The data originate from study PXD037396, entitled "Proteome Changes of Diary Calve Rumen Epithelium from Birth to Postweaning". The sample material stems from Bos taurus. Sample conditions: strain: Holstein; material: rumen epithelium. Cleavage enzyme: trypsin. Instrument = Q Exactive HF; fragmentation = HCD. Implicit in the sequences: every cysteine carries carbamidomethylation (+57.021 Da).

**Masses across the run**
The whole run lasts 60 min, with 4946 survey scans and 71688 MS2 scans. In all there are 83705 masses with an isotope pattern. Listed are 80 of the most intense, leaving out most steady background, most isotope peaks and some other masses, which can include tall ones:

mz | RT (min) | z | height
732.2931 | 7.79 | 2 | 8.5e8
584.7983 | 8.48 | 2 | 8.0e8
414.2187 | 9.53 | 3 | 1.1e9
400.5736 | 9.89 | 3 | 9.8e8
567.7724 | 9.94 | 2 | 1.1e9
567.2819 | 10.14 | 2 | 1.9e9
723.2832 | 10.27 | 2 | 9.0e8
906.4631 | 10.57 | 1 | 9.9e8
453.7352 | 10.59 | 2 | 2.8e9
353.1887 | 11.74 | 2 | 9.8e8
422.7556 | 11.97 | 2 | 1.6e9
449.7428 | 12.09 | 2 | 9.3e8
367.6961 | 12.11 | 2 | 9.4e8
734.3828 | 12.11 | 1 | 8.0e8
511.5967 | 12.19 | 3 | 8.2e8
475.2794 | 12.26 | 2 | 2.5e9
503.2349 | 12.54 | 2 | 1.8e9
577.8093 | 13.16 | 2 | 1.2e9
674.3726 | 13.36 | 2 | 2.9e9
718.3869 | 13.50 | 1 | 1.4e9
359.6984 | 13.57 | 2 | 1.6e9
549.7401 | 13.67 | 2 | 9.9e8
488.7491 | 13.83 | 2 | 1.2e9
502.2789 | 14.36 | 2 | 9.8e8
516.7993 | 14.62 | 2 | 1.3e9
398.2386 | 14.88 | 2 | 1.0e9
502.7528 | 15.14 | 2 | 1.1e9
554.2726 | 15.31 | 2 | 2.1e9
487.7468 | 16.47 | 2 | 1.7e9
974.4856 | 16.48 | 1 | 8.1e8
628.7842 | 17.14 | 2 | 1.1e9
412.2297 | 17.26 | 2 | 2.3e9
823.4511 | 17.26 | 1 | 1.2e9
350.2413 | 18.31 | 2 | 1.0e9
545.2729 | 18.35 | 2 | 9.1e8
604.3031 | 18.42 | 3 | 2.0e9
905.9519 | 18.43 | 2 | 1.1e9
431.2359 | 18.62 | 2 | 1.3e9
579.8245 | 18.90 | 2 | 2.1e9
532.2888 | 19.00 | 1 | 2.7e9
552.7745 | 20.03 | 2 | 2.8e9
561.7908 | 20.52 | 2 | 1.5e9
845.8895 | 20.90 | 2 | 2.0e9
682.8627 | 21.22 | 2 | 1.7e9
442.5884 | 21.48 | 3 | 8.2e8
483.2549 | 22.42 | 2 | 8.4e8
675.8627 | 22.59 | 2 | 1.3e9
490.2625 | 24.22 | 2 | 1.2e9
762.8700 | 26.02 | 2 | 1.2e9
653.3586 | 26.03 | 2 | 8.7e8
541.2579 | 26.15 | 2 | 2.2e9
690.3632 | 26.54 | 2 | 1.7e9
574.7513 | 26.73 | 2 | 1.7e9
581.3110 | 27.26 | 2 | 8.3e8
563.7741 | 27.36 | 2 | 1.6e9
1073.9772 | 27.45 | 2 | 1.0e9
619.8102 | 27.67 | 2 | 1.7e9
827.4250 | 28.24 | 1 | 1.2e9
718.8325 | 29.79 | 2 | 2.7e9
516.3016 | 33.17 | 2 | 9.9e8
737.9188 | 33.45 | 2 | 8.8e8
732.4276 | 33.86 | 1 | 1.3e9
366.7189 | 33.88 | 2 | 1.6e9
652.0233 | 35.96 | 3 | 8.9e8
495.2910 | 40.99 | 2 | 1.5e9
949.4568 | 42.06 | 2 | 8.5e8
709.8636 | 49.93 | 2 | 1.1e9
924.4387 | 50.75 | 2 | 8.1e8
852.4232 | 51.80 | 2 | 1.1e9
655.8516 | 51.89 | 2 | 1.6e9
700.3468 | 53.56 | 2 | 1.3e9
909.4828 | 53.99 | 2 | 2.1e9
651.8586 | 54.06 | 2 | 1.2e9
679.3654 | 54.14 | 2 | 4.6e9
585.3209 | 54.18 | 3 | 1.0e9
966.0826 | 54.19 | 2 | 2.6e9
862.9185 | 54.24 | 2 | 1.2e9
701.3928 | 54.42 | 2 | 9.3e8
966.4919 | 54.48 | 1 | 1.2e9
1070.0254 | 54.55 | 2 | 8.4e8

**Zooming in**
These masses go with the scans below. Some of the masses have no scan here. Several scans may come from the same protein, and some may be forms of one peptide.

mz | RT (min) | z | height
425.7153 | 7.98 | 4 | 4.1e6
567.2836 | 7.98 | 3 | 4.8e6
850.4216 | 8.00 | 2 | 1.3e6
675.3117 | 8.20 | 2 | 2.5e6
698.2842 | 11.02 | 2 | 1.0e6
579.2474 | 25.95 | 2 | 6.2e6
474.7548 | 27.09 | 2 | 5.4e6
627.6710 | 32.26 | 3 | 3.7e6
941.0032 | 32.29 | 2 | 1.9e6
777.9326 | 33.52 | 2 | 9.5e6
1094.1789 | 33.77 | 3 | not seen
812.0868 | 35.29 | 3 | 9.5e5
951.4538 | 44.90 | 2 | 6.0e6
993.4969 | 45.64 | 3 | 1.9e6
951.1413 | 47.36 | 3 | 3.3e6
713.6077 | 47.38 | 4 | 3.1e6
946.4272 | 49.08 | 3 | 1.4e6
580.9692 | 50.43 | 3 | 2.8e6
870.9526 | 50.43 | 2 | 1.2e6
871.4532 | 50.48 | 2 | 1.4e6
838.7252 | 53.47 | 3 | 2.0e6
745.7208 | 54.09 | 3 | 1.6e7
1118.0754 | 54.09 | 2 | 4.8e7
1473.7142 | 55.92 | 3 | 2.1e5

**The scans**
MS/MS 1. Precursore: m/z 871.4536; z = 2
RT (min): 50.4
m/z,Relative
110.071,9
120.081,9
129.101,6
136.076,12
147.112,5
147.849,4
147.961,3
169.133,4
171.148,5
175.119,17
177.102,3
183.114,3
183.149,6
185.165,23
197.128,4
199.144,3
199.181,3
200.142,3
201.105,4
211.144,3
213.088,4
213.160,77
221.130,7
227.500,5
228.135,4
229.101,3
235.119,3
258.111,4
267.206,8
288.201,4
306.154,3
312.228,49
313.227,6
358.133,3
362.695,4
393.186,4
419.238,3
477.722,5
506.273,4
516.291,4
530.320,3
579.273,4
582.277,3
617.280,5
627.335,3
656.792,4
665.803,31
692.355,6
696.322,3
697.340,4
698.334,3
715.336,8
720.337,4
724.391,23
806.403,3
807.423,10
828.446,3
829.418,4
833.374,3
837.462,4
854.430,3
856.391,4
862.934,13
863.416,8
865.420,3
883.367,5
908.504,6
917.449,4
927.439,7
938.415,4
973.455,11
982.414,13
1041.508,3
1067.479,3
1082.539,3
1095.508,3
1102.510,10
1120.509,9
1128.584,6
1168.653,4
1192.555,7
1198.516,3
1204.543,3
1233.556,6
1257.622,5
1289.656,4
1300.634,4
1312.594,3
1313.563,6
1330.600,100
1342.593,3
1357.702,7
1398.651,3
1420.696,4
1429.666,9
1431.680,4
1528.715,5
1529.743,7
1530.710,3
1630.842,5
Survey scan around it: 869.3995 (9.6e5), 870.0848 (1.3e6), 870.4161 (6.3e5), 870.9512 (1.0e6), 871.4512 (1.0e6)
Best match: VLVVPMEGSHWLSMR isolated at M+1 (99%)
Protein: UDP-glucuronosyltransferase (UGT1A6, F6RHS8)
Peaks accounted for: y11 (1330.600) | b2 (213.160) | b3 (312.228) | y11^2+ (665.803) | a2 (185.165) | y1 (175.119) | y8 (973.455) | y9 (1102.510) | y12 (1429.666) | immonium H (110.071) | y12^2+ (715.336) | y5 (692.355) | y11-NH3 (1313.563) | y10 (1233.556) | y10^2+ (617.280) | int(VV-CO) (171.148) | y13 (1528.715) | y11-H2O^2+ (656.792) | int(VP-CO) (169.133) | int(VP) (197.128) | y3 (393.186) | int(PM-CO) (201.105) | y6 (829.418) | y4 (506.273) | y11-H2O (1312.594) | int(PM) (229.101) | int(VV) (199.144) | y2 (306.154)

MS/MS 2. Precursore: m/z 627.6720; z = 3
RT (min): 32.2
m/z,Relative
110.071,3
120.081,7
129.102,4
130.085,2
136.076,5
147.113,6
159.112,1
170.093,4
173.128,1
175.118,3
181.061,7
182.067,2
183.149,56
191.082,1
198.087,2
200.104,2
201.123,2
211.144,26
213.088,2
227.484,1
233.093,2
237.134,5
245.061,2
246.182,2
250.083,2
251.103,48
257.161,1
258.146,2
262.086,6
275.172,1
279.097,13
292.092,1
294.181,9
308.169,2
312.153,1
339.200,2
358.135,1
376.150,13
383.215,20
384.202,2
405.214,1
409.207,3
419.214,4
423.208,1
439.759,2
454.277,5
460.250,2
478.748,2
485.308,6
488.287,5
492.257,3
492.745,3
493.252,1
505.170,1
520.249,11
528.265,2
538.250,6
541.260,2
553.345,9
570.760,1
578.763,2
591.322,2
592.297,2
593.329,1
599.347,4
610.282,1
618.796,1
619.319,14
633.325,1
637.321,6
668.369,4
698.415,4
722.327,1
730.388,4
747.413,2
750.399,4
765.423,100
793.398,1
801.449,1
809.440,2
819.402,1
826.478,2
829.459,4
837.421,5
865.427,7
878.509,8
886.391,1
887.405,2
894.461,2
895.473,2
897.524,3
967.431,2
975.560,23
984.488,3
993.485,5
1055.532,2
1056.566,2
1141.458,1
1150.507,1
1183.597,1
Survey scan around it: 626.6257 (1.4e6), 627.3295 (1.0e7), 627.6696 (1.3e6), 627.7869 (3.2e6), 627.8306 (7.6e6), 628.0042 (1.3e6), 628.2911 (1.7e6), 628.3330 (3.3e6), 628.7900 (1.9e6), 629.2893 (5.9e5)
Best match: KGQHLSDAFAQVNPLQK (90%)
Protein: Glutathione S-transferase theta-1 (GSTT1, Q2NL00)
Peaks accounted for: immonium F (120.081) | y1 (147.113) | y4 (485.308) | b8 (837.421) | y5 (599.347) | y6 (698.415) | y1-H2O (129.102) | b8^2+ (419.214) | immonium H (110.071) | y8 (897.524) | b9^2+ (492.745) | b9 (984.488) | b10 (1055.532) | y7 (826.478) | y1-NH3 (130.085) | b10^2+ (528.265) | b11^2+ (592.297) | y2-NH3 (258.146) | y2 (275.172) | y2-H2O (257.161)
Likely co-fragmented peptide: DYPLPDVAHVK [z=2] - y2 (246.182) | b2 (279.097) | b3 (376.150) | y4 (454.277) | y5 (553.345) | y6 (668.369) | y7 (765.423) | y8 (878.509) | y9 (975.560)

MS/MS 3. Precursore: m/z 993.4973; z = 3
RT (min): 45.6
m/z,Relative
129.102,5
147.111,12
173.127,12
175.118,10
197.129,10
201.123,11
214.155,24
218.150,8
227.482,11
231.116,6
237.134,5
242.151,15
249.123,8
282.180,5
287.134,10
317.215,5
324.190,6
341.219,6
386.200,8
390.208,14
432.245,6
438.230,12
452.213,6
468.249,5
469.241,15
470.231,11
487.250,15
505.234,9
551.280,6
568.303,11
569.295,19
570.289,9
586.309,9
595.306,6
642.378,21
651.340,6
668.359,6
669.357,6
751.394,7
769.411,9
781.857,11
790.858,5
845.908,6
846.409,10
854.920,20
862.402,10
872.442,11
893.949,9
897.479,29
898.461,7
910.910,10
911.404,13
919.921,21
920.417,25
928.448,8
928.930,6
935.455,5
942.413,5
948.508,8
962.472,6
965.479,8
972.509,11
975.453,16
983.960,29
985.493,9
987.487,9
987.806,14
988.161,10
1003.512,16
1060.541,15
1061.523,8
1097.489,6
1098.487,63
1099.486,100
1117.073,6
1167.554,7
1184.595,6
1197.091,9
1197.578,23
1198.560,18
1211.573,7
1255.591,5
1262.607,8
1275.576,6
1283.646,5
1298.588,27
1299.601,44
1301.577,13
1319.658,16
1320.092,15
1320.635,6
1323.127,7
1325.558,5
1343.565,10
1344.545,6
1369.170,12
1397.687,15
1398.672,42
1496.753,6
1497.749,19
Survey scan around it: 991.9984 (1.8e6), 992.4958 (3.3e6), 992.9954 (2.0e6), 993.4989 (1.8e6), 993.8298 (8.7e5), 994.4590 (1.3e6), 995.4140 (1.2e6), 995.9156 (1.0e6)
Best match: QLVNMCINPDPEKRPDITYVYDVAK (99%)
Protein: NEK6-subfamily protein kinase (NEK7, A0AAA9TMM9)
Peaks accounted for: y15^2+ (897.479) | a2 (214.155) | y17^2+ (1003.512) | y22^2+ (1319.658) | y18^2+ (1060.541) | b2 (242.151) | parent-NH3^3+ (987.806) | y23^2+ (1369.170) | b4-NH3 (438.230) | y1 (147.111) | y2-NH3 (201.123) | parent-H2O^3+ (987.487) | b5 (586.309) | y20^2+ (1197.091) | b18^2+ (1061.523) | y21^2+ (1262.607) | y2 (218.150) | b22-NH3^2+ (1323.127) | y19^2+ (1117.073) | b3 (341.219) | y5 (595.306) | y4 (432.245) | b3-NH3 (324.190) | y1-H2O (129.102) | y11 (1283.646) | y3 (317.215)

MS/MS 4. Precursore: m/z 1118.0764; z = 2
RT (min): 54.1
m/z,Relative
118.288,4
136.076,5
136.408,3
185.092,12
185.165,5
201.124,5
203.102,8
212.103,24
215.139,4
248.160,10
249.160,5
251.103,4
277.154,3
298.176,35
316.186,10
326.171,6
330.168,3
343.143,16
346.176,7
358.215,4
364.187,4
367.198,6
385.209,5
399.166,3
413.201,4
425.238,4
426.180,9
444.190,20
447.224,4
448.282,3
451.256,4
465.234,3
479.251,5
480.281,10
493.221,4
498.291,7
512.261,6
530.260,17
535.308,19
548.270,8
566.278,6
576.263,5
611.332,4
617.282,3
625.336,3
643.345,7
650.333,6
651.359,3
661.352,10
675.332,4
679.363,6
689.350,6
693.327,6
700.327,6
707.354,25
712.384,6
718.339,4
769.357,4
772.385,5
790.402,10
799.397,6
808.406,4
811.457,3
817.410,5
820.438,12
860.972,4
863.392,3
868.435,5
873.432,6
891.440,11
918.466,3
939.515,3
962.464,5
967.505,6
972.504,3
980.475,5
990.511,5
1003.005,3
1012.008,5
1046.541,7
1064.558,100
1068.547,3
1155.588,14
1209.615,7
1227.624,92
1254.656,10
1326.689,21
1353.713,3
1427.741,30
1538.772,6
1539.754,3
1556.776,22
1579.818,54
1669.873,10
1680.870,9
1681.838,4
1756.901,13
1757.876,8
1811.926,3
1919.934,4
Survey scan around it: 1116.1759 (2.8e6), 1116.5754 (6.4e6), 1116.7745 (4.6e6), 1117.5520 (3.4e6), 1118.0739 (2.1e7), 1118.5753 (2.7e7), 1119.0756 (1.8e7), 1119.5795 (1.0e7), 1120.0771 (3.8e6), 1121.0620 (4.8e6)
Best match: TTLYSLETVYPFLGDSTVTK (99%)
Protein: LY6/PLAUR domain containing 2 (LYPD2, E1B8I3)
Peaks accounted for: y10 (1064.558) | y11 (1227.624) | b3-H2O (298.176) | y13 (1427.741) | y7 (707.354) | y14 (1556.776) | y12 (1326.689) | y5 (535.308) | int(PFLGD) (530.260) | y16 (1756.901) | y8 (820.438) | b2-H2O (185.092) | b8-H2O (891.440) | b3 (316.186) | y15 (1669.873) | y2 (248.160) | b6-H2O (661.352) | b7-H2O (790.402) | b5-H2O (548.270) | b2 (203.102) | y11-H2O (1209.615) | y10-H2O (1046.541) | int(LYS-H2O) (346.176) | y9 (967.505) | y14-H2O (1538.772) | y6 (650.333) | y7-H2O (689.350) | b6 (679.363) | b5 (566.278) | b4 (479.251) | b9-H2O (990.511) | int(LY-CO) (249.160) | immonium Y (136.076) | int(SL) (201.124) | int(LYS) (364.187) | int(TL) (215.139) | int(YS) (251.103) | b7 (808.406) | a4 (451.256) | y17 (1919.934) | int(SLE) (330.168) | int(TLYS) (465.234) | y14-NH3 (1539.754) | int(LY) (277.154)

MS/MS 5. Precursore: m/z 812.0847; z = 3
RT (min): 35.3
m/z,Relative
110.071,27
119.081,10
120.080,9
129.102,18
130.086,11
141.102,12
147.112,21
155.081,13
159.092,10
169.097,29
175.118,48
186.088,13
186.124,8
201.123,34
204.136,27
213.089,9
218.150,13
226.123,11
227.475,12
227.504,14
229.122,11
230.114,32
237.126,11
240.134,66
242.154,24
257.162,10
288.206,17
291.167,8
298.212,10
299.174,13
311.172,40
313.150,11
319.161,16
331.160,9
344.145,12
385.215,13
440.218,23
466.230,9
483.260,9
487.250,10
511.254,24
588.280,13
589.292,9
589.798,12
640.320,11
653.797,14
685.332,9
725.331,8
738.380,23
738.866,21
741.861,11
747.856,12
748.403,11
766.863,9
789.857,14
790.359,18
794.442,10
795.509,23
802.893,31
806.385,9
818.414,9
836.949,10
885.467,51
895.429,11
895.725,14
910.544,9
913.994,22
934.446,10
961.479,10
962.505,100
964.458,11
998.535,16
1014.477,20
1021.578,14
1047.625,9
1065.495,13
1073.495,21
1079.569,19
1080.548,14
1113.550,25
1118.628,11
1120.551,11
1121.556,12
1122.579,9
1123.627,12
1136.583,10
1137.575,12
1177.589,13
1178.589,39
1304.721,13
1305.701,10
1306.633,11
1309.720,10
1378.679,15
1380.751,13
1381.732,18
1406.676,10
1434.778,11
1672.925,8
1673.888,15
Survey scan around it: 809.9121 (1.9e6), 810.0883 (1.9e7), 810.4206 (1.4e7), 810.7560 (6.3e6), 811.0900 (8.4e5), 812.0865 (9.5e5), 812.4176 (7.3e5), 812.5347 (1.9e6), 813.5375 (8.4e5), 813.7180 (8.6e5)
Best match: AEPAAAPGPPAAEGEAHVPAQLLNR (90%)
Protein: OTU domain-containing protein 4 (OTUD4, E1BN58)
Peaks accounted for: y19^2+ (962.505) | int(PAA) (240.134) | y17^2+ (885.467) | y1 (175.118) | int(PAAA) (311.172) | immonium H (110.071) | b6 (511.254) | b5 (440.218) | y18^2+ (913.994) | y12 (1304.721) | y3-NH3 (385.215) | b24-H2O^2+ (1121.556) | y10 (1118.628) | y7-NH3 (794.442) | y16^2+ (836.949) | y8 (910.544) | a6 (483.260) | int(PPAAE) (466.230) | y9 (1047.625)

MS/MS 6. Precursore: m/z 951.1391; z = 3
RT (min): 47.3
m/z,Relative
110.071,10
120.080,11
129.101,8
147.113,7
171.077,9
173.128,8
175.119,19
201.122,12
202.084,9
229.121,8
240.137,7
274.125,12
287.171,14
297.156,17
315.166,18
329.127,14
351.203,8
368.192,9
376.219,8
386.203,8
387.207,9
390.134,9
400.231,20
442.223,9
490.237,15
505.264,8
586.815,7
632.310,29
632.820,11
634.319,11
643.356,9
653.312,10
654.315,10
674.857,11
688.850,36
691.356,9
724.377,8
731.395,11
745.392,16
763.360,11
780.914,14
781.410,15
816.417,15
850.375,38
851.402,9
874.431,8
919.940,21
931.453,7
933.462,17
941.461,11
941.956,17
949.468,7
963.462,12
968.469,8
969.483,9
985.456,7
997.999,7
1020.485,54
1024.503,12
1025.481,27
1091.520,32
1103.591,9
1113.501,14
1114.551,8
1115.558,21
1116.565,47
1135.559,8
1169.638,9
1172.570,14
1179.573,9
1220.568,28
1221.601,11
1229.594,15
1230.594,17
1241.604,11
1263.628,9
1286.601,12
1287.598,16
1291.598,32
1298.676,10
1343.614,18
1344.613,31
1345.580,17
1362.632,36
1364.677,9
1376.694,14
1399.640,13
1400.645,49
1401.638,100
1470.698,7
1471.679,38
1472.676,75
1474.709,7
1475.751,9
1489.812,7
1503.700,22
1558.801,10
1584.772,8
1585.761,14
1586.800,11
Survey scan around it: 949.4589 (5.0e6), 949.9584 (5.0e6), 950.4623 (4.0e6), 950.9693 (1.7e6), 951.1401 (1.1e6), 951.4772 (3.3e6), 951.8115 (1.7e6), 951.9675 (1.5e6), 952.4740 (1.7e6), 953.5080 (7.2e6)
Best match: VNKHPDPTTLCLIAAEAGLSEEETQK (99%)
Protein: Homeodomain-only protein (HOPX, Q8MJD5)
Peaks accounted for: y9 (1020.485) | y7 (850.375) | b12^2+ (688.850) | y13 (1362.632) | y12 (1291.598) | y10 (1091.520) | y13-H2O (1344.613) | b11^2+ (632.310) | y11 (1220.568) | b13^2+ (745.392) | b15^2+ (816.417) | b23-H2O^2+ (1229.594) | b14^2+ isotope (781.410) | b14^2+ (780.914) | b12 (1376.694) | y8 (963.462) | y6 (763.360) | immonium H (110.071) | b6 (691.356) | b11 (1263.628) | y14 (1475.751) | int(LCL) (387.207) | b10 (1103.591) | y3 (376.219) | y4 (505.264) | y1-H2O (129.101) | y1 (147.113) | b4^2+ (240.137) | b13 (1489.812) | y17^2+ (931.453)

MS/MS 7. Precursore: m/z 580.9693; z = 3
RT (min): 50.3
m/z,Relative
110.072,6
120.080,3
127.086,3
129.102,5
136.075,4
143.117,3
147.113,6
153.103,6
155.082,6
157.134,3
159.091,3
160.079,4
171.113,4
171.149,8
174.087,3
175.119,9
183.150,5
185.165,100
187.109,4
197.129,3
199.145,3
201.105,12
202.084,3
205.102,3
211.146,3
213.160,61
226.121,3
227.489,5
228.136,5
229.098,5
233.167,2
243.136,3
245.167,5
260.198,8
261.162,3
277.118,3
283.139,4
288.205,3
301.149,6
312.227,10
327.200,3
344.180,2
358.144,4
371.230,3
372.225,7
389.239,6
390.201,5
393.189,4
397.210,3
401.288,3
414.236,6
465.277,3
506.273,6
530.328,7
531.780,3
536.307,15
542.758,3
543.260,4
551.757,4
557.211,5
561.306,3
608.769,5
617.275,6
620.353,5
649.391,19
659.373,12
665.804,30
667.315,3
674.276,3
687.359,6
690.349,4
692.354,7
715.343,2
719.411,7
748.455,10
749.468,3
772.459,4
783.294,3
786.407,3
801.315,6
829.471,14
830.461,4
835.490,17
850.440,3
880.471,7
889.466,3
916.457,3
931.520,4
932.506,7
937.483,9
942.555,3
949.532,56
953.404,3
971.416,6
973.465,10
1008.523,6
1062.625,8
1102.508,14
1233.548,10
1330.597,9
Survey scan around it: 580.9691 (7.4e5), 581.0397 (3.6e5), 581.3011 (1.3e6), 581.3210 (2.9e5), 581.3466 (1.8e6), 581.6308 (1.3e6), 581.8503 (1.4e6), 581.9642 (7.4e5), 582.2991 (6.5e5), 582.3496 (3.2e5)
Best match: VLVVPMEGSHWLSMR (99%)
Protein: UDP-glucuronosyltransferase (UGT1A6, F6RHS8)
Peaks accounted for: a2 (185.165) | b2 (213.160) | y11^2+ (665.804) | y9 (1102.508) | b3 (312.227) | y10 (1233.548) | y8 (973.465) | y1 (175.119) | y11 (1330.597) | y5 (692.354) | y10^2+ (617.275) | y4 (506.273) | immonium H (110.072) | y10-NH3^2+ (608.769) | y3 (393.189) | y9^2+ (551.757) | y9-H2O^2+ isotope (543.260) | int(PME) (358.144) | y7 (916.457) | y9-H2O^2+ (542.758) | immonium W (159.091) | y12^2+ (715.343)
Likely co-fragmented peptide: VLNSVLFELK [z=2] - y1 (147.113) | y2 (260.198) | b3 (327.200) | y3 (389.239) | b4 (414.236) | y4 (536.307) | y5 (649.391) | y6 (748.455) | y7 (835.490) | y8 (949.532)

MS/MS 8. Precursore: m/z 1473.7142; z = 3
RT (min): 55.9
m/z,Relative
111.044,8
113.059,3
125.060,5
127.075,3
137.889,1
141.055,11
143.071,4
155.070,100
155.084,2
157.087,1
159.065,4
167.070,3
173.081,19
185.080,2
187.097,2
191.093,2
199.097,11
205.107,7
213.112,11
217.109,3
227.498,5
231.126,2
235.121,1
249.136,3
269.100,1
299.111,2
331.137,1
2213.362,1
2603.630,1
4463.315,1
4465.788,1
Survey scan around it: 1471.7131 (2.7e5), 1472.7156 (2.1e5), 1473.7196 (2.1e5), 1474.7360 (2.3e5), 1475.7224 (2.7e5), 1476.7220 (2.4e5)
Best match: no confident match

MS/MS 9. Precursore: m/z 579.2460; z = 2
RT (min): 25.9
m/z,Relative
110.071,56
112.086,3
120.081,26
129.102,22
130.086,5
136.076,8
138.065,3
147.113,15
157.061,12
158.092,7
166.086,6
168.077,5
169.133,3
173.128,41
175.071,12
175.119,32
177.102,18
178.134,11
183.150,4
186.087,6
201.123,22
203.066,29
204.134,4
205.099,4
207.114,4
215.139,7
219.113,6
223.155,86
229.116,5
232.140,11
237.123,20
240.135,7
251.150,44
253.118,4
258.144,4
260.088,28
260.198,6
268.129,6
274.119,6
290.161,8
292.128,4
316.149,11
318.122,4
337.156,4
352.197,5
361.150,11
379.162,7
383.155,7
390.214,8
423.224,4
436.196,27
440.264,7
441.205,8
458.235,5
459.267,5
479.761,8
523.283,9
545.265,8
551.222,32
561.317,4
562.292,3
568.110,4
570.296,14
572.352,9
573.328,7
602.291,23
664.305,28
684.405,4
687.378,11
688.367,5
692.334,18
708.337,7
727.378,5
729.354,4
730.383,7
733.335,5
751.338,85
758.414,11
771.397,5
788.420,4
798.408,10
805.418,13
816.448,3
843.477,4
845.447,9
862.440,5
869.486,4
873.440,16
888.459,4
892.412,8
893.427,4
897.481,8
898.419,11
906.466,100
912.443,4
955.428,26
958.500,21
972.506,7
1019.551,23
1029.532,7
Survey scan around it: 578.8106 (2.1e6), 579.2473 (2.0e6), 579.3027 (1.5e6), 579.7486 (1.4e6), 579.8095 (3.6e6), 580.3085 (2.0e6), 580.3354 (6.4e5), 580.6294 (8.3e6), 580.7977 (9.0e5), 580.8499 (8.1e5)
Best match: SDGFSLDTCR (99%)
Protein: Calpain small subunit 2 (CAPNS2, A0ABI0NU67)
Peaks accounted for: y6 (751.338) | y1 (175.119) | y4 (551.222) | b2 (203.066) | b3 (260.088) | y5 (664.305) | y3 (436.196) | immonium F (120.081) | y8 (955.428) | a2 (175.071) | int(SLD) (316.149) | y1-NH3 (158.092) | int(GFS-H2O) (274.119) | y6-H2O (733.335) | int(GFS) (292.128) | y2-NH3 (318.122) | immonium R-NH3 (112.086)

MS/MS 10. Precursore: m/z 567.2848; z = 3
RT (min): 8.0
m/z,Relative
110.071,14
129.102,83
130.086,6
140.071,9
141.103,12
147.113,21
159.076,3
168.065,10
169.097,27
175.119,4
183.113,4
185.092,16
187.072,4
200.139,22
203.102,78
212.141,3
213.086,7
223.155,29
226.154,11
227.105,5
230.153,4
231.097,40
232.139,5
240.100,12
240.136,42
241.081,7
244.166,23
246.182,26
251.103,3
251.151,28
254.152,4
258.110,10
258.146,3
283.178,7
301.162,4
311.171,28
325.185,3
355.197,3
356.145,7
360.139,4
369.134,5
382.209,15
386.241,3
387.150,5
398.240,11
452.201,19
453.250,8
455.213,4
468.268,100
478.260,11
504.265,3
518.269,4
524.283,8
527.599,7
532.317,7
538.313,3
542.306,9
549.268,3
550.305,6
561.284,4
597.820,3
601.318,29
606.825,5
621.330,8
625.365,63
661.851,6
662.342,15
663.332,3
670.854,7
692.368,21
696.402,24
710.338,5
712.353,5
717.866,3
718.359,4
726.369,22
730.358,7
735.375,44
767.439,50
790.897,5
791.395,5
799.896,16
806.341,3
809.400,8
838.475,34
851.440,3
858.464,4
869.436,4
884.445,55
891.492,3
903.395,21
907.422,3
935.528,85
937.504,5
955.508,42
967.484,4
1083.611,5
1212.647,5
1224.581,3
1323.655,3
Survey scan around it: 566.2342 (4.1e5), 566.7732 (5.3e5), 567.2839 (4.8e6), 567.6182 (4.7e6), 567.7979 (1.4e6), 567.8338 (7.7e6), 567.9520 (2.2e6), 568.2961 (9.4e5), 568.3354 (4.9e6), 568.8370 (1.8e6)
Best match: TEEQEKPKEPEEVK (99%)
Protein: Bucentaur-2 (p97bcnt2, A0JBZ9)
Peaks accounted for: y1-H2O (129.102) | a2 (203.102) | y12^2+ (735.375) | y8 (955.508) | b2 (231.097) | y5 (601.318) | y2 (246.182) | y12-H2O^2+ (726.369) | y1 (147.113) | y13^2+ (799.896) | y11-NH3^2+ (662.342) | y8^2+ (478.260) | y9^2+ (542.306) | y11^2+ (670.854) | b2-H2O (213.086) | int(EPE) (356.145) | y6 (730.358) | y11-H2O^2+ (661.851) | y1-NH3 (130.086) | y9 (1083.611) | int(EEQ) (387.150) | y13-NH3^2+ (791.395) | int(PKEPEE) (710.338) | y10^2+ (606.825) | y8-H2O (937.504) | y6-H2O (712.353) | y13-H2O^2+ (790.897) | y10 (1212.647) | int(PEEV) (455.213) | y5^2+ (301.162) | b3 (360.139) | y7 (858.464) | parent-H2O^3+ (561.284) | int(EKP) (355.197) | y4 (504.265) | y10-H2O^2+ (597.820)
Likely co-fragmented peptide: AKPAAAPAAAAPK [z=2] - b2 (200.139) | y2 (244.166) | y4 (386.241) | y7 (625.365) | y8 (696.402) | y9 (767.439) | y10 (838.475) | y11 (935.528)

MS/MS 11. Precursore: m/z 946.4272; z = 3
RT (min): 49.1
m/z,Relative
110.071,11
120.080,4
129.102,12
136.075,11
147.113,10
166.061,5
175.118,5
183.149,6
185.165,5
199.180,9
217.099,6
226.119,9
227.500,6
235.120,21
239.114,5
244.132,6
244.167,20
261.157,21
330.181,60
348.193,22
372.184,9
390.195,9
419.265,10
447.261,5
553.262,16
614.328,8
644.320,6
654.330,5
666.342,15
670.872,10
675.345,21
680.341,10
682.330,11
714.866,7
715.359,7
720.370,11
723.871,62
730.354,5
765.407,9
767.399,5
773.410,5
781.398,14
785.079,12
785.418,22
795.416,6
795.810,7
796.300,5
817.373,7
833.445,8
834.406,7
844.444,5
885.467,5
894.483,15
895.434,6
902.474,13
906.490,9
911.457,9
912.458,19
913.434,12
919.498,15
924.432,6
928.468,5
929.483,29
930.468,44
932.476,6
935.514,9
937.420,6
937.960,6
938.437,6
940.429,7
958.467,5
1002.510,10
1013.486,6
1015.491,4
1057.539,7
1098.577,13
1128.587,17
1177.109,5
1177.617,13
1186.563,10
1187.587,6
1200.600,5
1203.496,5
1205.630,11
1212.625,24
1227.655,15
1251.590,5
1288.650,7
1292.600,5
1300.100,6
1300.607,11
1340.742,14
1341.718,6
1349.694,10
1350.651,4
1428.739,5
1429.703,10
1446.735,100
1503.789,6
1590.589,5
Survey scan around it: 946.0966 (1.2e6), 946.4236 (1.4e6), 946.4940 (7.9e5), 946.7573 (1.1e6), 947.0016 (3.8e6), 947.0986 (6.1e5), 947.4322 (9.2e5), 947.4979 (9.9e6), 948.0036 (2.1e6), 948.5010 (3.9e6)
Best match: GAESEDAREEEEEEMLASSIGDVEPK isolated at M+1 (50%)
Protein: Bucentaur-2 (p97bcnt2, A0JBZ9), if the peptide is right
Peaks accounted for: y2 (244.167) | y11-NH3 (1098.577) | y1-H2O (129.102) | y1 (147.113) | y10 (1002.510) | y15^2+ (817.373) | b14^2+ (795.810) | y6 (644.320) | y17-H2O^2+ (937.420) | y8 (844.444) | b14 (1590.589) | b11 (1203.496)

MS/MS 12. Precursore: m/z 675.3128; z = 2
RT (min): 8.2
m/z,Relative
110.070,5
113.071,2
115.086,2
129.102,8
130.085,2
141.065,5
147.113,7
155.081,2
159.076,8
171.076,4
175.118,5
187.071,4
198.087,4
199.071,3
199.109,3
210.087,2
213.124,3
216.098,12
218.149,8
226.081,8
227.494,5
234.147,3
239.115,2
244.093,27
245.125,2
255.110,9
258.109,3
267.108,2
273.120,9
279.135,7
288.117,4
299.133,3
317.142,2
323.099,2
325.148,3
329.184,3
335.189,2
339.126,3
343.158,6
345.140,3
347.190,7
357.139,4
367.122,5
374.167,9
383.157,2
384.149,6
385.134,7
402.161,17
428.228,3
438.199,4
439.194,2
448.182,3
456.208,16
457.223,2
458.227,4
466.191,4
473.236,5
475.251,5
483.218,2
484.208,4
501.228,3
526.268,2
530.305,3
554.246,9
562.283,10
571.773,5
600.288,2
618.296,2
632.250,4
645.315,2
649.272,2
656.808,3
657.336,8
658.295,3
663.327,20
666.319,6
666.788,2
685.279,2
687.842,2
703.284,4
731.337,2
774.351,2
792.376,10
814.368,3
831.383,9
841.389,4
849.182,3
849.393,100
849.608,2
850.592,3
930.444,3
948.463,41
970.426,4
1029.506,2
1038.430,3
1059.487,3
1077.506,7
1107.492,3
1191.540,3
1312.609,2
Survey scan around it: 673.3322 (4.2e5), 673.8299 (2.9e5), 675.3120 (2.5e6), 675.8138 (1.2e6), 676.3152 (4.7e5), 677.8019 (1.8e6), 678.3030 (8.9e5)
Best match: GTNEVGETSQEAK (99%)
Protein: Bucentaur-2 (p97bcnt2, A0JBZ9)
Peaks accounted for: y8 (849.393) | y9 (948.463) | int(NE) (244.093) | y6 (663.327) | b4 (402.161) | int(TN) (216.098) | y5 (562.283) | y7 (792.376) | b3 (273.120) | y8-H2O (831.383) | b3-H2O (255.110) | a4 (374.167) | y2 (218.149) | y1-H2O (129.102) | b2 (159.076) | int(NE-H2O) (226.081) | y10 (1077.506) | b4-NH3 (385.134) | y1 (147.113) | y3 (347.190) | b4-H2O (384.149) | int(NEV) (343.158) | b2-H2O (141.065) | a5 (473.236) | y4 (475.251) | y4-NH3 (458.227) | int(GE) (187.071) | int(GET) (288.117) | b5-NH3 (484.208) | int(TN-H2O) (198.087) | y3-H2O (329.184) | int(TNE) (345.140) | b5 (501.228) | int(QE) (258.109) | y11 (1191.540) | int(NEV-H2O) (325.148) | y9-H2O (930.444) | y10-H2O (1059.487) | y7-H2O (774.351) | b5-H2O (483.218) | y1-NH3 (130.085) | y6-H2O (645.315) | a3 (245.125)
Likely co-fragmented peptide: LKHECGAAFTSK [z=2] - y2 (234.147) | y3 (335.189) | y8 (841.389) | y9 (970.426) | y10 (1107.492)

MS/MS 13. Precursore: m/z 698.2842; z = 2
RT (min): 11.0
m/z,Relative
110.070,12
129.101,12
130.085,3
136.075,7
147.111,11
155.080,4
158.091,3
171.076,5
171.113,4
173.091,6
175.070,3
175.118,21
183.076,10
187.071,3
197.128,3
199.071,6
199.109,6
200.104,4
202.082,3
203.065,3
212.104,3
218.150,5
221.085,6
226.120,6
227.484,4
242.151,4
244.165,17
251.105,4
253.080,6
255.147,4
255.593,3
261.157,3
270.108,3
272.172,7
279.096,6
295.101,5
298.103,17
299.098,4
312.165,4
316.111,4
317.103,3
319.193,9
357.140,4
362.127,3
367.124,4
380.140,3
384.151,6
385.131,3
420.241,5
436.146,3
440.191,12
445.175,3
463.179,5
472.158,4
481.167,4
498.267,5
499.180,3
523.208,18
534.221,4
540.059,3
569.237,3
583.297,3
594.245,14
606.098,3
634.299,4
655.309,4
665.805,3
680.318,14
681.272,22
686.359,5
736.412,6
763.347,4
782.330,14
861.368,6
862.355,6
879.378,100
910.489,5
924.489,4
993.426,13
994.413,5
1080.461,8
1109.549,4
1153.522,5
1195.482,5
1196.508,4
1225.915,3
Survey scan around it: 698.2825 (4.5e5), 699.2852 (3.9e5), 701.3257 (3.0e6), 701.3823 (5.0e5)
Best match: EADSNPTSAGMCR (99%)
Protein: Nuclear pore complex protein Nup85 (NUP85, Q3ZC98)
Peaks accounted for: y8 (879.378) | y6 (681.272) | y1 (175.118) | y4 (523.208) | b3-H2O (298.103) | y7 (782.330) | y5 (594.245) | y9 (993.426) | y8^2+ (440.191) | b2-H2O (183.076) | y10 (1080.461) | int(PT) (199.109) | a2 (173.091) | y8-H2O (861.368) | y8-NH3 (862.355) | y11 (1195.482) | int(PT-CO) (171.113) | b3 (316.111) | int(DS) (203.065) | b5-H2O (499.180) | int(DS-CO) (175.070) | int(NP) (212.104) | int(SN) (202.082) | y1-NH3 (158.091) | b4-H2O (385.131) | int(AD) (187.071)

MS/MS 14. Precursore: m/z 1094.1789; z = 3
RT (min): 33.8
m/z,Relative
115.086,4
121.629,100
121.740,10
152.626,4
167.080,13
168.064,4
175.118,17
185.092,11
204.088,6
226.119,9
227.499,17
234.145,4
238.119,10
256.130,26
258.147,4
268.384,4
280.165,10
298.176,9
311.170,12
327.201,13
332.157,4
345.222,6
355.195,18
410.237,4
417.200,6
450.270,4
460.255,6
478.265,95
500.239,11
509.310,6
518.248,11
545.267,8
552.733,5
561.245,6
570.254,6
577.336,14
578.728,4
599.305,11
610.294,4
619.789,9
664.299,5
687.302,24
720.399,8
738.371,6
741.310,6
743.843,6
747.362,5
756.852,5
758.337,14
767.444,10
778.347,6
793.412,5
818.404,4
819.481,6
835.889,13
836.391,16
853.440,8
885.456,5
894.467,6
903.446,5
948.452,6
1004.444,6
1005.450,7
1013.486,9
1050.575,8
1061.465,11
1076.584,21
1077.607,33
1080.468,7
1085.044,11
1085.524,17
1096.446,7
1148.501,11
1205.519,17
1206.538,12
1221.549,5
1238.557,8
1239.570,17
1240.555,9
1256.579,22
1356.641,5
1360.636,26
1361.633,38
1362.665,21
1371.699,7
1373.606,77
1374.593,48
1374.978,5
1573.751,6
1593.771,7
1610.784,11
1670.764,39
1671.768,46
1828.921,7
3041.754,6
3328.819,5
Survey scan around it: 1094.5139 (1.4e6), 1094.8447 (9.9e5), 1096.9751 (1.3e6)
Best match: QNEKEEPQSSVPSAVPSLPAGSGPENCDLEK (90%)
Protein: Bucentaur-2 (p97bcnt2, A0JBZ9)
Peaks accounted for: y13 (1373.606) | y16 isotope (1671.768) | y16 (1670.764) | int(PSA) (256.130) | y13^2+ (687.302) | b11 (1256.579) | b11-NH3 (1239.570) | y11 (1205.519) | y16^2+ isotope (836.391) | b6 (758.337) | y16^2+ (835.889) | b15 (1610.784) | b4 (500.239) | y9 (1061.465) | y10 (1148.501) | int(PSA-H2O) (238.119) | int(PSL-H2O) (280.165) | int(PAG) (226.119) | b11-H2O^2+ (619.789) | y29^3+ (1013.486) | int(PSL) (298.176) | b11-H2O (1238.557) | y8 isotope (1005.450) | b15-NH3 (1593.771) | y14^2+ (743.843) | y8 (1004.444) | y6 (778.347) | b6-NH3 (741.310) | b10-H2O^2+ (570.254) | y5 (664.299) | b14-H2O^2+ (747.362) | y2-H2O (258.147)

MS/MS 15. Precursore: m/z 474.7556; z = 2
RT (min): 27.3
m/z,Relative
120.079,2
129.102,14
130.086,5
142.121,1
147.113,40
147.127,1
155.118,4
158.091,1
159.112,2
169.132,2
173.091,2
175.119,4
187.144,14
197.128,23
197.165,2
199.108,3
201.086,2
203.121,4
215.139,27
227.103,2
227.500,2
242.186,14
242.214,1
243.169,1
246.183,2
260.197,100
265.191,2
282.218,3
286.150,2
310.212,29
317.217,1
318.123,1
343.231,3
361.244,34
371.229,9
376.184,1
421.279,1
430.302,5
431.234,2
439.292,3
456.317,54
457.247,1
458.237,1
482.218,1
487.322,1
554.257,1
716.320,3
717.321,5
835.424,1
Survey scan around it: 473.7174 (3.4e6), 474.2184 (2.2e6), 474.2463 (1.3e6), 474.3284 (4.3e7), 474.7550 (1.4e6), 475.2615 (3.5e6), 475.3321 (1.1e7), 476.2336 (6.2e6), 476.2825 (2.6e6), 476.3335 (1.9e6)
Best match: no confident match

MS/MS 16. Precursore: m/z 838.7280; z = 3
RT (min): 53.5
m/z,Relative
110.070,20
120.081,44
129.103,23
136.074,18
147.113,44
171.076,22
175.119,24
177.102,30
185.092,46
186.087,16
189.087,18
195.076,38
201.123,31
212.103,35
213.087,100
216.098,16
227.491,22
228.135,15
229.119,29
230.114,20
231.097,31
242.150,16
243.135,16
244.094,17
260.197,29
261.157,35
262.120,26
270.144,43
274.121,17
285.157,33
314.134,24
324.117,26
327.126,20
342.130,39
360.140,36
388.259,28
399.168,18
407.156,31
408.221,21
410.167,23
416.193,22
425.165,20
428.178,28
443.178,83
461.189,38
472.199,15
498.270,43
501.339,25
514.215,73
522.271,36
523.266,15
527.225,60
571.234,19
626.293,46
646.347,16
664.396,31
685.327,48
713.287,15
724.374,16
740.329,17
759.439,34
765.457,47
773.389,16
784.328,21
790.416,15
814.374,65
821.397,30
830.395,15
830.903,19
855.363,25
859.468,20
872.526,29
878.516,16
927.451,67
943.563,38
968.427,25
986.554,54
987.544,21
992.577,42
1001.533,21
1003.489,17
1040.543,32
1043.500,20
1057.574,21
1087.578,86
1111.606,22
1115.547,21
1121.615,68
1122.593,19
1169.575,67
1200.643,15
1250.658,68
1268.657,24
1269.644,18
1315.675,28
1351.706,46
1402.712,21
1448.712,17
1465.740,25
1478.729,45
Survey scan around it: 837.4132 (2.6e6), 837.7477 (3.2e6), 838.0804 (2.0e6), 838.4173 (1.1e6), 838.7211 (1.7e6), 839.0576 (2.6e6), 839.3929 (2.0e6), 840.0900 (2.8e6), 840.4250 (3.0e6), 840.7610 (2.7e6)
Best match: [Acetyl]-STETASGPTEDQVEILEYNFNK (90%)
Protein: Homeodomain-only protein (HOPX, Q8MJD5)
Peaks accounted for: b2-H2O (213.087) | b4-H2O (443.178) | b5-H2O (514.215) | y10-H2O (1250.658) | y7 (927.451) | y9 (1169.575) | y6 (814.374) | y5 (685.327) | immonium F (120.081) | y1 (147.113) | b3-H2O (342.130) | b4 (461.189) | b3 (360.140) | y4 (522.271) | y2 (261.157) | y8 (1040.543) | b2 (231.097) | int(EYN) (407.156) | y10 (1268.657) | y1-H2O (129.103) | y3 (408.221) | int(PTEDQ) (571.234) | immonium Y (136.074) | int(ASG) (216.098)

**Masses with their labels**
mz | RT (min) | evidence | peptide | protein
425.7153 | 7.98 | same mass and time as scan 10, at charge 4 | TEEQEKPKEPEEVK | p97bcnt2
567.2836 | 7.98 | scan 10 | TEEQEKPKEPEEVK | p97bcnt2
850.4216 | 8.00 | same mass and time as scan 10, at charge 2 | TEEQEKPKEPEEVK | p97bcnt2
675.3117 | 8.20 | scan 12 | GTNEVGETSQEAK | p97bcnt2
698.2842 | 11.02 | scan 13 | EADSNPTSAGMCR | NUP85
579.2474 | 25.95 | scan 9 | SDGFSLDTCR | CAPNS2
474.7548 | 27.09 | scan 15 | no label | -
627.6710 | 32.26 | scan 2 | KGQHLSDAFAQVNPLQK | GSTT1
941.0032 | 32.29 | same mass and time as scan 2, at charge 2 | KGQHLSDAFAQVNPLQK | GSTT1
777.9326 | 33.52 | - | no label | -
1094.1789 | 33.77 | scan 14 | QNEKEEPQSSVPSAVPSLPAGSGPENCDLEK | p97bcnt2
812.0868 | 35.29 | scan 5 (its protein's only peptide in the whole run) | AEPAAAPGPPAAEGEAHVPAQLLNR | OTUD4 (rests on one peptide)
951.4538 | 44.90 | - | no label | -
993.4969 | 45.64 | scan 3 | QLVNMCINPDPEKRPDITYVYDVAK | NEK7
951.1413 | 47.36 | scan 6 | VNKHPDPTTLCLIAAEAGLSEEETQK | HOPX
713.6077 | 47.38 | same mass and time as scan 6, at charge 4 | VNKHPDPTTLCLIAAEAGLSEEETQK | HOPX
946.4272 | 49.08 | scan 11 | GAESEDAREEEEEEMLASSIGDVEPK isolated at M+1 (only a guess) | p97bcnt2, if the peptide is right
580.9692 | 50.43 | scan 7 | VLVVPMEGSHWLSMR | UGT1A6
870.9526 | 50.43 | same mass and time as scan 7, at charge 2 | VLVVPMEGSHWLSMR | UGT1A6
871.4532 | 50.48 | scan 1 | VLVVPMEGSHWLSMR isolated at M+1 | UGT1A6
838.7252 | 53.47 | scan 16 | [Acetyl]-STETASGPTEDQVEILEYNFNK | HOPX
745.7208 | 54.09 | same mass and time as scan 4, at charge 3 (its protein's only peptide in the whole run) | TTLYSLETVYPFLGDSTVTK | LYPD2 (rests on one peptide)
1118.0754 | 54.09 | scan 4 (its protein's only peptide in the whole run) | TTLYSLETVYPFLGDSTVTK | LYPD2 (rests on one peptide)
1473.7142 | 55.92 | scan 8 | no label | -

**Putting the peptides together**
- Scans 6 and 16: 2 peptides of Homeodomain-only protein (HOPX, Q8MJD5). These scans cover residues 2-49 of its 73 residues.
- Scans 10, 12 and 14: 3 peptides of Bucentaur-2 (p97bcnt2, A0JBZ9). These scans cover residues 150-163, 501-513 and 598-628 of its 634 residues. Scan 11 may belong here too.